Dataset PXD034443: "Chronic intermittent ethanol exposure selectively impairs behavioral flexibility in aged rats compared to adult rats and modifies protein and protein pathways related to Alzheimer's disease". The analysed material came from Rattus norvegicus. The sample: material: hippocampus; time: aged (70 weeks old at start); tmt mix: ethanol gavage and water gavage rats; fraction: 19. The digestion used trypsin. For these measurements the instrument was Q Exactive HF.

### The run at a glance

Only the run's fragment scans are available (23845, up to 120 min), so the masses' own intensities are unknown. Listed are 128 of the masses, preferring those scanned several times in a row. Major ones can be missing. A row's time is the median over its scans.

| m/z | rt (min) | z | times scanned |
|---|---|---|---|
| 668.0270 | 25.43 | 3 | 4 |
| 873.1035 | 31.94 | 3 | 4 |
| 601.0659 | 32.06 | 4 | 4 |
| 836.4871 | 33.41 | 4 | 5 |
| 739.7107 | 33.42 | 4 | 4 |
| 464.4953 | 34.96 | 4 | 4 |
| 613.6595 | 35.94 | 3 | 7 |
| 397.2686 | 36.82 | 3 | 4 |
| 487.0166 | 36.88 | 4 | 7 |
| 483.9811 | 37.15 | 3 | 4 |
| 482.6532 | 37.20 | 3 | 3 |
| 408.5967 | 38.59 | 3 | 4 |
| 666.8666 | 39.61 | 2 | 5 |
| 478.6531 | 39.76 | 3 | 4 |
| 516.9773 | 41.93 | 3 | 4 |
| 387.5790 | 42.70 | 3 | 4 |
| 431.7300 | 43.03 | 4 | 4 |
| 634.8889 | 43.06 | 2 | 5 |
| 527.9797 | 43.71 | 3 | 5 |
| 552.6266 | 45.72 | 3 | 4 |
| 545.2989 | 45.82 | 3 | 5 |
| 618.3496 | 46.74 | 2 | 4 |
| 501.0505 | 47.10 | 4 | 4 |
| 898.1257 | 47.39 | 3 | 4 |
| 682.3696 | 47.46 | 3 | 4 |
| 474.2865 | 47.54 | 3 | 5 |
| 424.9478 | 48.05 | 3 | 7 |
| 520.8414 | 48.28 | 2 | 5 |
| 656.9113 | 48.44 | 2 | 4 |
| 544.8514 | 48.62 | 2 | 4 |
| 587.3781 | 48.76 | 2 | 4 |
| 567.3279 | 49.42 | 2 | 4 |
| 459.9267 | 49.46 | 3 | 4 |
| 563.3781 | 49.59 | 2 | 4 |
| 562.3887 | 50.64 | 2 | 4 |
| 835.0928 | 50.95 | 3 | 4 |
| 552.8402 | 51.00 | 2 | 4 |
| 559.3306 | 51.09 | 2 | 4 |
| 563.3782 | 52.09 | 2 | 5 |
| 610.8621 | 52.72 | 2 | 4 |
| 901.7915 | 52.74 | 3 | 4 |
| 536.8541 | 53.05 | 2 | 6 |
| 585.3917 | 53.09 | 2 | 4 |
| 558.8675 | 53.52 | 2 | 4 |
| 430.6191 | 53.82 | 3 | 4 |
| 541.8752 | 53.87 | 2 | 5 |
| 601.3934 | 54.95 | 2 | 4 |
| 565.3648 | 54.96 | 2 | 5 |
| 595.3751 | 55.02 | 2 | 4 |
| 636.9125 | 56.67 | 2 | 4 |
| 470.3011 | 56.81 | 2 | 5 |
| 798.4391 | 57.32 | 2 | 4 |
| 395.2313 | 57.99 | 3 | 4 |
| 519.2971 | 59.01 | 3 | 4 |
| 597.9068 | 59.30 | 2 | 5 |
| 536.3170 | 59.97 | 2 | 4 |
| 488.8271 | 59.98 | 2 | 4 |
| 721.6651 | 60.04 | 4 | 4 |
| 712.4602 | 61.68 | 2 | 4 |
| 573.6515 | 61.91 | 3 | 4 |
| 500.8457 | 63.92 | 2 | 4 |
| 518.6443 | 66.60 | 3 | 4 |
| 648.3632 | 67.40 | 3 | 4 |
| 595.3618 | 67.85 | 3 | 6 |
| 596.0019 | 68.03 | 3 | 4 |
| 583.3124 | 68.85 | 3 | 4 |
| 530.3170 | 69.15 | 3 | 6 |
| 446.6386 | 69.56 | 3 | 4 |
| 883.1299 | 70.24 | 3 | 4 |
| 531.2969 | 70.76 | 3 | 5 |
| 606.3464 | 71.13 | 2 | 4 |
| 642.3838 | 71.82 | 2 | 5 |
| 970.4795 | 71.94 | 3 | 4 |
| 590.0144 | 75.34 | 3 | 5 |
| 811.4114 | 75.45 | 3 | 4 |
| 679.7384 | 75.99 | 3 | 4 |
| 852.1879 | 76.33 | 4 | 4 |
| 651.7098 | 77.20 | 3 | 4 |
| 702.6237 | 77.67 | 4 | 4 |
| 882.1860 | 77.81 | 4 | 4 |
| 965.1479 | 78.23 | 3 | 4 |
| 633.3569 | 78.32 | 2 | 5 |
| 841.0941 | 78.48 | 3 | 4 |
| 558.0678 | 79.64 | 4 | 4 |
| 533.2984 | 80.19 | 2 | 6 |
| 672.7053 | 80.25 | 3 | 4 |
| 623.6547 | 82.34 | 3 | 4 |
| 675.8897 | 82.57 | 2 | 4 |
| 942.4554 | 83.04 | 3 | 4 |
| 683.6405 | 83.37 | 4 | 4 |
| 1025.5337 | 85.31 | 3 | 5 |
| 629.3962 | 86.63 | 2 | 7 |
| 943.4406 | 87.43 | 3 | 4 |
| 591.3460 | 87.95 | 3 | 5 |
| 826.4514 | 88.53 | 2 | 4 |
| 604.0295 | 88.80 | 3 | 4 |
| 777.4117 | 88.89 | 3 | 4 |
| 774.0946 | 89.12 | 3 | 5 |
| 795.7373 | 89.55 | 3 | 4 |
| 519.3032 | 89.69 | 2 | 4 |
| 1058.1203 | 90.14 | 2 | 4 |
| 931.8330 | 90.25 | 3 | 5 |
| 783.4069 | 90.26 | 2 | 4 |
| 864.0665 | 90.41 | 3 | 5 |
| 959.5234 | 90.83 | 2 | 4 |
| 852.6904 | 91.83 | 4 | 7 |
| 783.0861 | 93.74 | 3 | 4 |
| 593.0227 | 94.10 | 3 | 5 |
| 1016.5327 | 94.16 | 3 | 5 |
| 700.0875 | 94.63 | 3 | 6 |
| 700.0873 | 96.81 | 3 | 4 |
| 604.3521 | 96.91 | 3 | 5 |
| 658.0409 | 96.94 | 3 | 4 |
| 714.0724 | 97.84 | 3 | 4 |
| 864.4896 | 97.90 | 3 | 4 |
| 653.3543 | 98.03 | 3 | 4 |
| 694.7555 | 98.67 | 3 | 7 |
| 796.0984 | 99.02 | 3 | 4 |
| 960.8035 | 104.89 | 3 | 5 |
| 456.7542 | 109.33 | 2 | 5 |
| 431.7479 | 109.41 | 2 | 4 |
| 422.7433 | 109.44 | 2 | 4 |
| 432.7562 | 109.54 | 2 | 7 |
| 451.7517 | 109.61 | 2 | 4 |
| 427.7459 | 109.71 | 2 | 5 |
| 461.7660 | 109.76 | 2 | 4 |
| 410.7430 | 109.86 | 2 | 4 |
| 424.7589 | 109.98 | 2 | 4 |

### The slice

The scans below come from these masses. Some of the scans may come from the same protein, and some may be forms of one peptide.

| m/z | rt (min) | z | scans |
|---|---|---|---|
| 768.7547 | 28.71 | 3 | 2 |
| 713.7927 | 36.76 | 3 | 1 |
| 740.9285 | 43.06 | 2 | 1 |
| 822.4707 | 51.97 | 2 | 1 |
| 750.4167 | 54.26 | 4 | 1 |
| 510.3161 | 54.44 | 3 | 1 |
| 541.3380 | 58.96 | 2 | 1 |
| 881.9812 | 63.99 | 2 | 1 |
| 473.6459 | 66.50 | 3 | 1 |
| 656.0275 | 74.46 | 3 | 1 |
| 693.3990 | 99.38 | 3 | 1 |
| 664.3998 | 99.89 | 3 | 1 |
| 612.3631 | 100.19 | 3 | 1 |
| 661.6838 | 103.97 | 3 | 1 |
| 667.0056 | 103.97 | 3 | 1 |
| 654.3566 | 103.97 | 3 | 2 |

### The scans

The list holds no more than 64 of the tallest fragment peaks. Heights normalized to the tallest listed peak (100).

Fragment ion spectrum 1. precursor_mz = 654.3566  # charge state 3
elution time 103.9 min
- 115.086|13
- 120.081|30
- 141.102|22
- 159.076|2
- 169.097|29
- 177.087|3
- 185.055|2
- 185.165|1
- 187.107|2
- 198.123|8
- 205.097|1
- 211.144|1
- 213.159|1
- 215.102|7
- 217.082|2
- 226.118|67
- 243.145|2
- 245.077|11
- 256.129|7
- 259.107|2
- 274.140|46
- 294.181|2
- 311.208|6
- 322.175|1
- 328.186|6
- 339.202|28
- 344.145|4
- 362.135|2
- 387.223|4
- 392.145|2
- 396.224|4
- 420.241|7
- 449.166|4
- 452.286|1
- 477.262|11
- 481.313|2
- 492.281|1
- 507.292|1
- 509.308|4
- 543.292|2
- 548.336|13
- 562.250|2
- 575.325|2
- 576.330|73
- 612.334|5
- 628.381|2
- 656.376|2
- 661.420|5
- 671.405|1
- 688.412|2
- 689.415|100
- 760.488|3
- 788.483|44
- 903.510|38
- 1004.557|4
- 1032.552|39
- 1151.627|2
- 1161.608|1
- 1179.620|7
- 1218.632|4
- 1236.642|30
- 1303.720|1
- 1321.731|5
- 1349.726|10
Identified fragments: imm(F) 120.08, int. PA-CO 141.10, y2-H2O 159.08, int. PA 169.10, y2 177.09, int. VL-CO 185.17, int. VD-CO 187.11, int. PQ-CO 198.12, int. FG 205.10, int. LP 211.14, int. VL 213.16, int. VD 215.10, int. DE-CO 217.08, int. PQ 226.12, int. DE 245.08, y3-H2O 256.13, y3 274.14, int. LVD 328.19, int. LPQ 339.20, int. VDE 344.15, y4 387.22, int. DEF 392.15, int. GLPQ 396.22, b1 420.24, int. DEFG 449.17, int. LPQI 452.29, b2 477.26, int. PQIPA 507.29, a3 548.34, b3 576.33, y6 612.33, a4 661.42, b4-H2O 671.41, b4 689.42, a5 760.49, b5 788.48, b6 903.51, a7 1004.56, b7 1032.55, a8 1151.63, b8-H2O 1161.61, b8 1179.62, b9-H2O 1218.63, b9 1236.64, a10 1321.73, b10 1349.73
Plausible peptides: {"[TMTpro]-DGVLVDEFGLPQIPAS": "almost certain"}

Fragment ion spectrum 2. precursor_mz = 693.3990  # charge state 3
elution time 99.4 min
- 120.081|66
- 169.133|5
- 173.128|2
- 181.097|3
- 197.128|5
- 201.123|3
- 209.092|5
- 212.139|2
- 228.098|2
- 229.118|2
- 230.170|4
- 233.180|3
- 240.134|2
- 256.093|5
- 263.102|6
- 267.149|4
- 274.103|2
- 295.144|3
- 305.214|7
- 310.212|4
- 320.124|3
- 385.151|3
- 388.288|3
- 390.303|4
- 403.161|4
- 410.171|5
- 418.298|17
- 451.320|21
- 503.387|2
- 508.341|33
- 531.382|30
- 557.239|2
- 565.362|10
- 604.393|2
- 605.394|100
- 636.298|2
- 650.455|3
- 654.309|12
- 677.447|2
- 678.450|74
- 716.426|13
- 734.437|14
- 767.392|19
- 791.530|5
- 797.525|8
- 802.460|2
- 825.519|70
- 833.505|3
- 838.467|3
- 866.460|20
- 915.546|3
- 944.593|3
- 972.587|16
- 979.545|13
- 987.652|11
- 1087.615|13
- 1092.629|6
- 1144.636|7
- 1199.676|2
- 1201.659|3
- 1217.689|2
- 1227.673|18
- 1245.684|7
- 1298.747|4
Identified fragments: imm(F) 120.08, int. TV-CO 173.13, int. TV 201.12, int. VE 229.12, int. DGT-H2O 256.09, int. FD 263.10, int. FF-CO 267.15, int. DGT 274.10, int. FF 295.14, intact tag 305.21, int. FDG 320.12, a1 390.30, int. FFD 410.17, b1 418.30, y1 451.32, a2 503.39, y2 508.34, b2 531.38, int. FFFD 557.24, y3 605.39, a3 650.46, b3 678.45, y4-H2O 716.43, y4 734.44, a4 797.53, b4 825.52, y5 833.51, a5 944.59, b5 972.59, b6 1087.62, b7 1144.64, a8 1217.69, b8-H2O 1227.67, b8 1245.68
Plausible peptides: {"[TMTpro]-LIFFFDGTVEPGK[TMTpro]": "almost certain"}
Likely co-fragmented peptide: [TMTpro]-DSM[Oxidation]LVLLPVLLNK[TMTpro] (3+), giving y2 565.36, b3 654.31, b4 767.39, y4 791.53, b5 866.46, b6 979.55, y6 987.65, b7 1092.63

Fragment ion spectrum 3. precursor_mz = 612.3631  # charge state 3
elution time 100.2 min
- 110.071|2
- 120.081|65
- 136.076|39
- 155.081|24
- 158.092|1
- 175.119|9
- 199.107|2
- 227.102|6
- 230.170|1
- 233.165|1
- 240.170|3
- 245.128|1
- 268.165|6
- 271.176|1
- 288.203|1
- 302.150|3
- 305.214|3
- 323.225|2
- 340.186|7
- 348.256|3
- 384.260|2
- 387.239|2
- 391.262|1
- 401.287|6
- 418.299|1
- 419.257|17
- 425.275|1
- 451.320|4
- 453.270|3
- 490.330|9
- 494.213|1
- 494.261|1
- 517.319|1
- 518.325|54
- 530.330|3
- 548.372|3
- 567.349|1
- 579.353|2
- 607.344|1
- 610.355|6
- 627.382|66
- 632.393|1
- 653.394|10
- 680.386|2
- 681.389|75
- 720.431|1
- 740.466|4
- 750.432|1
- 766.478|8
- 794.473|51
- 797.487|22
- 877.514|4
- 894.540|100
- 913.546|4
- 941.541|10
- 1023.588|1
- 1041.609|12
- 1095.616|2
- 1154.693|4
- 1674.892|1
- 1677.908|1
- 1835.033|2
Identified fragments: imm(F) 120.08, imm(Y) 136.08, int. PG 155.08, y1-NH3 158.09, y1 175.12, int. PE-CO 199.11, int. PE 227.10, int. FP 245.13, int. PGI 268.17, y2-NH3 271.18, y2 288.20, int. FPG 302.15, intact tag 305.21, int. IPE 340.19, y3-NH3 384.26, a1 391.26, y3 401.29, b1 419.26, int. IPEL 453.27, a2 490.33, int. PGIPE 494.26, b2 518.33, y4 530.33, int. PGIPEL 607.34, y5-NH3 610.36, y5 627.38, a3 653.39, b3 681.39, y6 740.47, a4 766.48, b4 794.47, y7 797.49, y8-NH3 877.51, y8 894.54, a5 913.55, b5 941.54, y9 1041.61, b7 1095.62, y10 1154.69
Plausible peptides: {"[TMTpro]-NVYLFPGIPELLR": "almost certain"}

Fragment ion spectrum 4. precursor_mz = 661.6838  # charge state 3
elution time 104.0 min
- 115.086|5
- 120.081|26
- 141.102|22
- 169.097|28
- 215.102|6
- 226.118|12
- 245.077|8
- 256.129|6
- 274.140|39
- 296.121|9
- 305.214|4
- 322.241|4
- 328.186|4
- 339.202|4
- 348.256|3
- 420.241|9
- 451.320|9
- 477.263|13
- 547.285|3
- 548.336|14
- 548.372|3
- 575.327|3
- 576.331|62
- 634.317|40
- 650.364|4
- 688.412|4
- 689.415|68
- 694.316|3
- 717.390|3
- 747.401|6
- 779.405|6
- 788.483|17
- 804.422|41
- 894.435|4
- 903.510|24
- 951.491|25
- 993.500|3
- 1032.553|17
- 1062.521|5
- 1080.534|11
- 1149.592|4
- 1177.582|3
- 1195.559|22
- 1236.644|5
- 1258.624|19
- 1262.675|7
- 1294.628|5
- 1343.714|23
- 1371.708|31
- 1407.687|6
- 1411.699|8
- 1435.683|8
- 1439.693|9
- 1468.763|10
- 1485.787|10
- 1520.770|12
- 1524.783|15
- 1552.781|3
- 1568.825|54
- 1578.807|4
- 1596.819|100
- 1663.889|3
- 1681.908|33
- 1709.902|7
Identified fragments: none made
Plausible peptides: no reliable match

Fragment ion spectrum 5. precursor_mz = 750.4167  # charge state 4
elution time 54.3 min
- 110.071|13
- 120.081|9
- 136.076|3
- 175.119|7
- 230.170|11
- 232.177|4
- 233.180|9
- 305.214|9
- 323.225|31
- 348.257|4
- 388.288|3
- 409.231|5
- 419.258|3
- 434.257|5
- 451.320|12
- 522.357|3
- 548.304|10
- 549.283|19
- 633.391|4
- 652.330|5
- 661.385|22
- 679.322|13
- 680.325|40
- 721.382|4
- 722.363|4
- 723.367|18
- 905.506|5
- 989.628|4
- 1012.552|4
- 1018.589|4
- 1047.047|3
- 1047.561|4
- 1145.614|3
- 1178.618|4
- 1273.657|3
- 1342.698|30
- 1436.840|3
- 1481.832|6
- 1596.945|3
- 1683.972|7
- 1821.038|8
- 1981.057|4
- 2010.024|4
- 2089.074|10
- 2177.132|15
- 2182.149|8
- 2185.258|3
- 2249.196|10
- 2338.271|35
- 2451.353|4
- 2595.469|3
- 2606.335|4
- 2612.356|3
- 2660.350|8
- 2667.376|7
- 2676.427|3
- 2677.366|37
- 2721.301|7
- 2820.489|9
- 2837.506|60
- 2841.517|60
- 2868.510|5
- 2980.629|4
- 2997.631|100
Identified fragments: none made
Plausible peptides: none found

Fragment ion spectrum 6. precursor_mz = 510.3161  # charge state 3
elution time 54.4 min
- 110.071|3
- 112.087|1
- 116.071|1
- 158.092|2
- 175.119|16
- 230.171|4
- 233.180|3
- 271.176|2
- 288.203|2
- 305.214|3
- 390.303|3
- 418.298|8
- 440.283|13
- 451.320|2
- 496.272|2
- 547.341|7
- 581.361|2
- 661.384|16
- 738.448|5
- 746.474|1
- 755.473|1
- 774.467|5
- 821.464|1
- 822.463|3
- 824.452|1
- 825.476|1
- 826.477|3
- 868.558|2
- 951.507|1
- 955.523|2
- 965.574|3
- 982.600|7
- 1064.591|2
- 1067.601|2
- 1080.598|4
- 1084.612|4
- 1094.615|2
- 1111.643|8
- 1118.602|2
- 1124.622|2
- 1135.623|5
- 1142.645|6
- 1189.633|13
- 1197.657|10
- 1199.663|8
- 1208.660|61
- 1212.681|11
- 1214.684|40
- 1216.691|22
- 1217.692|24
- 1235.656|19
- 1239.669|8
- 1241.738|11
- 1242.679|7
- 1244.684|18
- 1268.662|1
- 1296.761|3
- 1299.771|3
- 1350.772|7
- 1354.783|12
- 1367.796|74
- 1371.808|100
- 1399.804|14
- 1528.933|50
Identified fragments: imm(R-NH3) 112.09, y1-NH3 158.09, y1 175.12, y2-NH3 271.18, y2 288.20, intact tag 305.21, a1 390.30, b1 418.30, b2 547.34, y5-NH3 965.57, y5 982.60, y6-NH3 1094.62, y6 1111.64, b5 1241.74, parent 1528.93
Plausible peptides: {"[TMTpro]-LEDK[TMTpro]FLR": "highly likely"}

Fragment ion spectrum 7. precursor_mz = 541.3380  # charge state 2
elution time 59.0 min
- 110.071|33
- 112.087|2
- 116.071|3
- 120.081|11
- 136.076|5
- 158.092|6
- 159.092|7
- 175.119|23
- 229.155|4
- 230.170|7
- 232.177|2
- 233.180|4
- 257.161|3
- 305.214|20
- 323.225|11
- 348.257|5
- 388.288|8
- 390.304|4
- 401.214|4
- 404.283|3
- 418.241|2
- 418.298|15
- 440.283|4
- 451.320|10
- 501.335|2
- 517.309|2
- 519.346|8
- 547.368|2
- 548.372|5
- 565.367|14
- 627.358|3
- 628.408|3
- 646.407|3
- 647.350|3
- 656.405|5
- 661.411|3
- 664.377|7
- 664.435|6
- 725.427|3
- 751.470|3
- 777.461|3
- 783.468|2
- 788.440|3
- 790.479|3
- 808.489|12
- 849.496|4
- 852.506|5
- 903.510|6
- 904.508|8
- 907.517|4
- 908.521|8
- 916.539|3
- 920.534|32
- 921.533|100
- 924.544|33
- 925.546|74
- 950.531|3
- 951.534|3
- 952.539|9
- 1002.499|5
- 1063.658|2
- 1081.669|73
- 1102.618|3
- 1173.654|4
Identified fragments: imm(R-NH3) 112.09, imm(F) 120.08, y1-NH3 158.09, y1 175.12, y2-NH3 257.16, intact tag 305.21, a1 390.30, y4-NH3 401.21, y4 418.24, b1 418.30, y5 517.31, b2 565.37, y6-NH3 647.35, y6 664.38, b3 664.44, b4 751.47, b5-H2O 790.48, b5 808.49, parent 1081.67
Plausible peptides: {"[TMTpro]-LFVSGVR": "almost certain"}

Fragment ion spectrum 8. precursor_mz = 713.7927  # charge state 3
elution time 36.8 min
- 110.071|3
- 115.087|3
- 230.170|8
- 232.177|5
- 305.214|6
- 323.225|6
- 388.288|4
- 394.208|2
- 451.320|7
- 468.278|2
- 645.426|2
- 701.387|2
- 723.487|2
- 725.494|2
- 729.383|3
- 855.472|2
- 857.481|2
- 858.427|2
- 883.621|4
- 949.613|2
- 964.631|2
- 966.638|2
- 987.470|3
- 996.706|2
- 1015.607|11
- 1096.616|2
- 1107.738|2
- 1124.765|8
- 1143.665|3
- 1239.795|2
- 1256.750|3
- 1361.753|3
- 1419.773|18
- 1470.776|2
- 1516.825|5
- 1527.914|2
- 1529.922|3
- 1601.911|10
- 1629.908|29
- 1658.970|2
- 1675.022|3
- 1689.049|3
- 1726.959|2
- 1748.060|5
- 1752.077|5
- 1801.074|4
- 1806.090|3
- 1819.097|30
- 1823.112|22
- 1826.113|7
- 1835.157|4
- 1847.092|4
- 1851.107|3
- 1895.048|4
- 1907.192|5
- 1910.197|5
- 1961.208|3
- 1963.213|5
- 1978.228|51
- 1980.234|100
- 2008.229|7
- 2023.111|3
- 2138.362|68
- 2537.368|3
Identified fragments: intact tag 305.21, y1 451.32, b1 468.28, y2 883.62, y3 996.71, b3 1015.61, y4-NH3 1107.74, y4 1124.77, b4 1143.67, y5 1239.80, b5 1256.75, b6 1689.05
Plausible peptides: {"[TMTpro]-YK[TMTpro]DQIK[TMTpro]K[TMTpro]": "highly likely"}

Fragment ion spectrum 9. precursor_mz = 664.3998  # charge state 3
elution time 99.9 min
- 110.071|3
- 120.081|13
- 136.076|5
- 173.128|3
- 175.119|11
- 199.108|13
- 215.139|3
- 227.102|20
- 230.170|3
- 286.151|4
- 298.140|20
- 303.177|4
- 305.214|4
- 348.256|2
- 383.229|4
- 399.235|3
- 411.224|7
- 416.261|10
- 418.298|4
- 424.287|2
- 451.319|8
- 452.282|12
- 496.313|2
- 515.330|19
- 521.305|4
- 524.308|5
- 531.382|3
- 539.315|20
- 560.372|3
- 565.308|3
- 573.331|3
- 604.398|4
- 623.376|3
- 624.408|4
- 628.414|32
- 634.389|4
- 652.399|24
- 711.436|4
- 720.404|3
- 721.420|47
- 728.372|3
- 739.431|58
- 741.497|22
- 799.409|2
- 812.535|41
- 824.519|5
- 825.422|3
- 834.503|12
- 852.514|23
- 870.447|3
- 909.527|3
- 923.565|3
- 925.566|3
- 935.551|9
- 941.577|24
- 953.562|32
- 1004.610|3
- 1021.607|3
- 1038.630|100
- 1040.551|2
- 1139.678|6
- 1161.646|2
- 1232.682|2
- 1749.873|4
Identified fragments: imm(F) 120.08, y1 175.12, int. TP 199.11, int. LT 215.14, int. PE 227.10, y2-NH3 286.15, int. PEA 298.14, y2 303.18, intact tag 305.21, y3-NH3 399.24, int. PEAI 411.22, y3 416.26, a1 424.29, b1 452.28, y4 515.33, b2-H2O 521.31, int. PEAIL 524.31, b2 539.32, int. PEAILV 623.38, a3 624.41, y5 628.41, b3-H2O 634.39, b3 652.40, a4 711.44, b4-H2O 721.42, b4 739.43, y6 741.50, y7 812.54, a5 824.52, b5-H2O 834.50, b5 852.51, y8-H2O 923.57, a6 925.57, b6-H2O 935.55, y8 941.58, b6 953.56, y9-NH3 1021.61, y9 1038.63, y10 1139.68, b8-H2O 1161.65, b9-H2O 1232.68
Plausible peptides: {"[TMTpro]-FSLSLTPEAILVIQR": "almost certain"}

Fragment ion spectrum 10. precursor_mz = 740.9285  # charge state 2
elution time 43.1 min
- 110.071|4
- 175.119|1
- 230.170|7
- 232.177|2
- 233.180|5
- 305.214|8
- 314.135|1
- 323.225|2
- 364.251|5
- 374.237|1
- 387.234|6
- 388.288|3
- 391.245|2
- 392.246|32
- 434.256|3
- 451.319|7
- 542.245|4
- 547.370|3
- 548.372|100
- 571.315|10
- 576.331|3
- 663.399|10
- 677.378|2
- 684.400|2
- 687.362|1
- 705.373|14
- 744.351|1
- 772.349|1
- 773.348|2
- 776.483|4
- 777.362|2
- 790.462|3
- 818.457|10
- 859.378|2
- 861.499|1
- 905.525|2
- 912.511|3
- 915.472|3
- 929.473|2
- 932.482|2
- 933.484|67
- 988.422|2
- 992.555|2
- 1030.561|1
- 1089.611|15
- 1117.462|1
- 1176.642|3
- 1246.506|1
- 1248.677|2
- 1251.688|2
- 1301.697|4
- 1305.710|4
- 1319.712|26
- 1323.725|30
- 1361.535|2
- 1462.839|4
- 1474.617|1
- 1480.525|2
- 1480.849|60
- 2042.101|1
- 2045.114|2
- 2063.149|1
Identified fragments: intact tag 305.21, int. PSE 314.14, a1 364.25, b1 392.25, y1 451.32, int. PSEID 542.25, y2 548.37, b3 576.33, y3 663.40, a4 677.38, b4-H2O 687.36, b4 705.37, y4 776.48, a5 790.46, b5 818.46, y5 905.53, b6-H2O 915.47, b6 933.48, y6 992.56, y7 1089.61, parent 1480.85
Plausible peptides: {"[TMTpro]-SPSEIDPK[TMTpro]": "almost certain"}

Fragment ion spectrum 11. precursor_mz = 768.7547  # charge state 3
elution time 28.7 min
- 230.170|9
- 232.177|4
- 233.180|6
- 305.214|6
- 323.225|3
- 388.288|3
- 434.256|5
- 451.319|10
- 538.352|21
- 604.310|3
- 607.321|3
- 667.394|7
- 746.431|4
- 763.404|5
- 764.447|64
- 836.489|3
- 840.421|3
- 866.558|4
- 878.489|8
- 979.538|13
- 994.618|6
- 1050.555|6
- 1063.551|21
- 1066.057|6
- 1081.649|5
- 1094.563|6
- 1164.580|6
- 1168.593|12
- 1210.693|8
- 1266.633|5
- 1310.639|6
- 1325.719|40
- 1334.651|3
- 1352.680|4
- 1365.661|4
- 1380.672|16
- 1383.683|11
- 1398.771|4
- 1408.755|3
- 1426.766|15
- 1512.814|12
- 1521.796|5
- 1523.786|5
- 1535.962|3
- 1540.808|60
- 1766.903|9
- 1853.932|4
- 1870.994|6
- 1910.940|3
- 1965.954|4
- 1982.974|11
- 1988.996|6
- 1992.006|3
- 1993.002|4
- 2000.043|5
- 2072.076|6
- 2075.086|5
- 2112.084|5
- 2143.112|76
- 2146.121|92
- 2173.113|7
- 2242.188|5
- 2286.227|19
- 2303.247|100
Identified fragments: intact tag 305.21, b1 434.26, y1 451.32, y2 538.35, y3 667.39, y4-H2O 746.43, y4 764.45, b2 866.56, y5 878.49, y6 979.54, b3 994.62, b4 1081.65, y7 1094.56, b5 1210.69, y9 1310.64, b6 1325.72, a7 1398.77, b7-H2O 1408.76, b7 1426.77, a8 1512.81, b8-NH3 1523.79, b8 1540.81, b10 1766.90, b11 1853.93, y11 1870.99
Plausible peptides: {"[TMTpro]-EK[TMTpro]QSEDTNPESK[TMTpro]": "almost certain"}

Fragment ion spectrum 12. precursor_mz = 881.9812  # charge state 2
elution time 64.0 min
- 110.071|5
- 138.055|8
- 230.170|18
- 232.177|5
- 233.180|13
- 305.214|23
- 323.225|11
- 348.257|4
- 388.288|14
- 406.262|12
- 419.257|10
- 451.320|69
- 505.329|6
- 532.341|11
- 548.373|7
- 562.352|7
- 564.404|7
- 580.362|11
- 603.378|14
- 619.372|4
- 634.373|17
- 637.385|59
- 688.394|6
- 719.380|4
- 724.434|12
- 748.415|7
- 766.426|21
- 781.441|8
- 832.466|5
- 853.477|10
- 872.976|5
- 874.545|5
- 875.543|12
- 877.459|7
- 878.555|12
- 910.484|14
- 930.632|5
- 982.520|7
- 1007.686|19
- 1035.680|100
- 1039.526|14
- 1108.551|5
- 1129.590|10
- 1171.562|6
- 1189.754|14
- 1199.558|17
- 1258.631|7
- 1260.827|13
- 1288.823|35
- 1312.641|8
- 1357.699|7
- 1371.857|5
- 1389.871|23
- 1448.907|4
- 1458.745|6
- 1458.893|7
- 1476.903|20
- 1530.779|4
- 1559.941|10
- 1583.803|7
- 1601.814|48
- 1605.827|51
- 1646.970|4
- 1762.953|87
Identified fragments: intact tag 305.21, b1 406.26, y1 451.32, b2 505.33, y2 564.40, b3 634.37, y3 724.43, b4 781.44, y4 853.48, parent-H2O^2+ 872.98, b5 910.48, y5 982.52, b6 1039.53, y6 1129.59, a7 1171.56, b7 1199.56, y7 1258.63, b8 1312.64, y8 1357.70, parent 1762.95
Plausible peptides: {"[TMTpro]-TVEFEEC[Carbamidomethyl]IK[TMTpro]": "almost certain"}

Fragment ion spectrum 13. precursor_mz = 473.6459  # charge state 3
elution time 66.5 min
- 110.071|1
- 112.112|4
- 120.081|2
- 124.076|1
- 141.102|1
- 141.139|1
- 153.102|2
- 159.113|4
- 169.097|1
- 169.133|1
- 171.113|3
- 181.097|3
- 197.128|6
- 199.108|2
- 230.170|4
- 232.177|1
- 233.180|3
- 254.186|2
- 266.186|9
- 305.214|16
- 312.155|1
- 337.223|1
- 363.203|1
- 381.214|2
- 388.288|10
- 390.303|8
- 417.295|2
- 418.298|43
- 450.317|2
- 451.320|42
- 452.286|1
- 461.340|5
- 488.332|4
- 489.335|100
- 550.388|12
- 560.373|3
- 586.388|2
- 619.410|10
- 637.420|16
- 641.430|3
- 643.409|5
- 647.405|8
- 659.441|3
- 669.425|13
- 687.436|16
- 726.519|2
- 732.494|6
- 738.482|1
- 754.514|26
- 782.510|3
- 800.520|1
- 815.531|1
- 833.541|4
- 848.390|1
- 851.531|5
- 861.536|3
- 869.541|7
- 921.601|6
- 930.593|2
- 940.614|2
Identified fragments: int. AP-CO 141.10, int. AP 169.10, int. PT-CO 171.11, int. PT-H2O 181.10, int. PT 199.11, intact tag 305.21, int. PTLS[Dehydrated] 381.21, a1 390.30, b1 418.30, y1 451.32, a2 461.34, b2 489.34, y2 550.39, b3 586.39, y3 619.41, a4 659.44, b4-H2O 669.43, b4 687.44, y4 732.49, b5-H2O 782.51, b5 800.52, y5-H2O 815.53, y5 833.54, b6-H2O 851.53, b6 869.54, y6 930.59
Plausible peptides: {"[TMTpro]-LAPTLS[Dehydrated]VK[TMTpro]": "more likely than not"}

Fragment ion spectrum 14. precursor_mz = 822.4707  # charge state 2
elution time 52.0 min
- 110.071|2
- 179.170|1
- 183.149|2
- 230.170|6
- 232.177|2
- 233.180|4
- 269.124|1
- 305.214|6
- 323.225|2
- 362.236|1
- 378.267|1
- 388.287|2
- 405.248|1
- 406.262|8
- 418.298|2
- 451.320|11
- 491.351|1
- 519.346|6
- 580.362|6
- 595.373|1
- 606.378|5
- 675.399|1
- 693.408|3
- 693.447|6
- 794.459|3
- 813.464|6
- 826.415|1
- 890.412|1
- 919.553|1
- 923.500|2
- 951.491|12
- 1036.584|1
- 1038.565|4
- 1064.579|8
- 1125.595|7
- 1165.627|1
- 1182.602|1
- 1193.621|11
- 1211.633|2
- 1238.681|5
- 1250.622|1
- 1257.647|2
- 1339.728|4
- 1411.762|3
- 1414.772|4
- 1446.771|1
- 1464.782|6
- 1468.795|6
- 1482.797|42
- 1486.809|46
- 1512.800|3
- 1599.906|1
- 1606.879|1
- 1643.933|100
Identified fragments: intact tag 305.21, a1 378.27, b1 406.26, y1 451.32, a2 491.35, b2 519.35, y2 580.36, b3 606.38, b4-H2O 675.40, b4 693.41, y3 693.45, parent-H2O^2+ 813.46, a6 923.50, b6 951.49, a7 1036.58, y6 1038.57, b7 1064.58, y7 1125.60, a8 1165.63, b8 1193.62, y8 1238.68, parent 1643.93
Plausible peptides: {"[TMTpro]-TLSSEELEK[TMTpro]": "almost certain"}

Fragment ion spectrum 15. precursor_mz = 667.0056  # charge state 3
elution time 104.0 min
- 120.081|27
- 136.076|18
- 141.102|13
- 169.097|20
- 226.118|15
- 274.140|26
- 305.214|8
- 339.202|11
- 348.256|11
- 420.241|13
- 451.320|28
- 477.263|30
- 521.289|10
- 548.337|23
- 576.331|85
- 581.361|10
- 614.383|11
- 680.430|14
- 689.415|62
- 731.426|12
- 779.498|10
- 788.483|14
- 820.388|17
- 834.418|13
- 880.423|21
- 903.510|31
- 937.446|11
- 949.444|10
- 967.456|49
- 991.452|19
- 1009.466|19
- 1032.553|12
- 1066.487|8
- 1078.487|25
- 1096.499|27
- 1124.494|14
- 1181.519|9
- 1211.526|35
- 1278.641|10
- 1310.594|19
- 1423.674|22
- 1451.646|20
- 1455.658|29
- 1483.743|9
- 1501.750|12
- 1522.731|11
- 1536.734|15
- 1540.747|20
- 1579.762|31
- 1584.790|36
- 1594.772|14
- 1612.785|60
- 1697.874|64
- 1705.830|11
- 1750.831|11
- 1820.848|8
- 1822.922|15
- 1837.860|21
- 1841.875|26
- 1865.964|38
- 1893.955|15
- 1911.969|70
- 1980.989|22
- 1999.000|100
Identified fragments: none made
Plausible peptides: unassigned

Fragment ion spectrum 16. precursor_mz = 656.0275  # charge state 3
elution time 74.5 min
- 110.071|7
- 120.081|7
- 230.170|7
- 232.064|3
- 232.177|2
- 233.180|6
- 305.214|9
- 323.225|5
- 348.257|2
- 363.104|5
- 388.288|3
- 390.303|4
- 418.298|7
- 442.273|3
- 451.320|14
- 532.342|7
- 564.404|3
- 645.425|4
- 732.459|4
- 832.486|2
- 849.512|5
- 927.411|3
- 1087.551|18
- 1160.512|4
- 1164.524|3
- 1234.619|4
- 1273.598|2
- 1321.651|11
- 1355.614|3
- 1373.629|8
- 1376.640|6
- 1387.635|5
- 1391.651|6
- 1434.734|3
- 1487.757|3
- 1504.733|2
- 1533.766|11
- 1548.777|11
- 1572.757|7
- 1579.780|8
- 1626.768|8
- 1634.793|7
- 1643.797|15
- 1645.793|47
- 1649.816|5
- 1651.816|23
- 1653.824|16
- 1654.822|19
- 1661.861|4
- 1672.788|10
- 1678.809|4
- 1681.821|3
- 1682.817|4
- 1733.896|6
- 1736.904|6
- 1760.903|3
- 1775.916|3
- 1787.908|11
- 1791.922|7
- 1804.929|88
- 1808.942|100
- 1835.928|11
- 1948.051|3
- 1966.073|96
Identified fragments: imm(F) 120.08, intact tag 305.21, b3^2+ 323.23, a1 348.26, y10 1087.55, y11 1234.62, y12 1321.65, y13 1434.73, parent 1966.07
Plausible peptides: {"[TMTpro]-ARISFNLGAAEEVER": "about even"}

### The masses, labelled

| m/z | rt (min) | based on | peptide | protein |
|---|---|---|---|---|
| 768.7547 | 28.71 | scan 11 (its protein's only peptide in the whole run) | [TMTpro]-EK[TMTpro]QSEDTNPESK[TMTpro] | Luc7l3 (rests on one peptide) |
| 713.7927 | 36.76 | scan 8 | [TMTpro]-YK[TMTpro]DQIK[TMTpro]K[TMTpro] | Chmp5 |
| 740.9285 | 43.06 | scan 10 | [TMTpro]-SPSEIDPK[TMTpro] | Fam120b |
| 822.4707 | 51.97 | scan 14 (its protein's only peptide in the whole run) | [TMTpro]-TLSSEELEK[TMTpro] | Afmid (rests on one peptide) |
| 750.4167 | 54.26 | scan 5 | unknown | - |
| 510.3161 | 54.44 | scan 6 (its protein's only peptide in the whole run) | [TMTpro]-LEDK[TMTpro]FLR | Gstt2 (rests on one peptide) |
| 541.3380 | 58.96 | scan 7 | [TMTpro]-LFVSGVR | Acap3 |
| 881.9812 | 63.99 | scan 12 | [TMTpro]-TVEFEEC[Carbamidomethyl]IK[TMTpro] | Acap3 |
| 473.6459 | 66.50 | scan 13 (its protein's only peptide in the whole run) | [TMTpro]-LAPTLS[Dehydrated]VK[TMTpro] (uncertain) | Taldo1, if the peptide is right (rests on one peptide) |
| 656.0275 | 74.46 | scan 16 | [TMTpro]-ARISFNLGAAEEVER (uncertain) | Phactr1, if the peptide is right |
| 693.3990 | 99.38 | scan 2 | [TMTpro]-LIFFFDGTVEPGK[TMTpro] | Fam120b |
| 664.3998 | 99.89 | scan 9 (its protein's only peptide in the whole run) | [TMTpro]-FSLSLTPEAILVIQR | Prr18 (rests on one peptide) |
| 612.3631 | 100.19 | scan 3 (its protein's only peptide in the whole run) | [TMTpro]-NVYLFPGIPELLR | FAD synthase (A6J6F7) (rests on one peptide) |
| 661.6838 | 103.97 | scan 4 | unknown | - |
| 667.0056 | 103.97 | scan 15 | unknown | - |
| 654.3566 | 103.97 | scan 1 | [TMTpro]-DGVLVDEFGLPQIPAS | Chmp5 |

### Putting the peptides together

- Scans 1 and 8: 2 peptides of Charged multivesicular body protein 5 (Chmp5, Q4QQV8). These scans cover residues 45-51 and 204-219 of its 219 residues.
- Scans 2 and 10: 2 peptides of Constitutive coactivator of peroxisome proliferator-activated receptor gamma (Fam120b, A0A0G2K8J8). These scans cover residues 85-97 and 410-417 of its 789 residues.
- Scans 7 and 12: 2 peptides of Arf-GAP with coiled-coil, ANK repeat and PH domain-containing protein (Acap3, A0A8I6A5L6). These scans cover residues 2-10 and 56-62 of its 910 residues.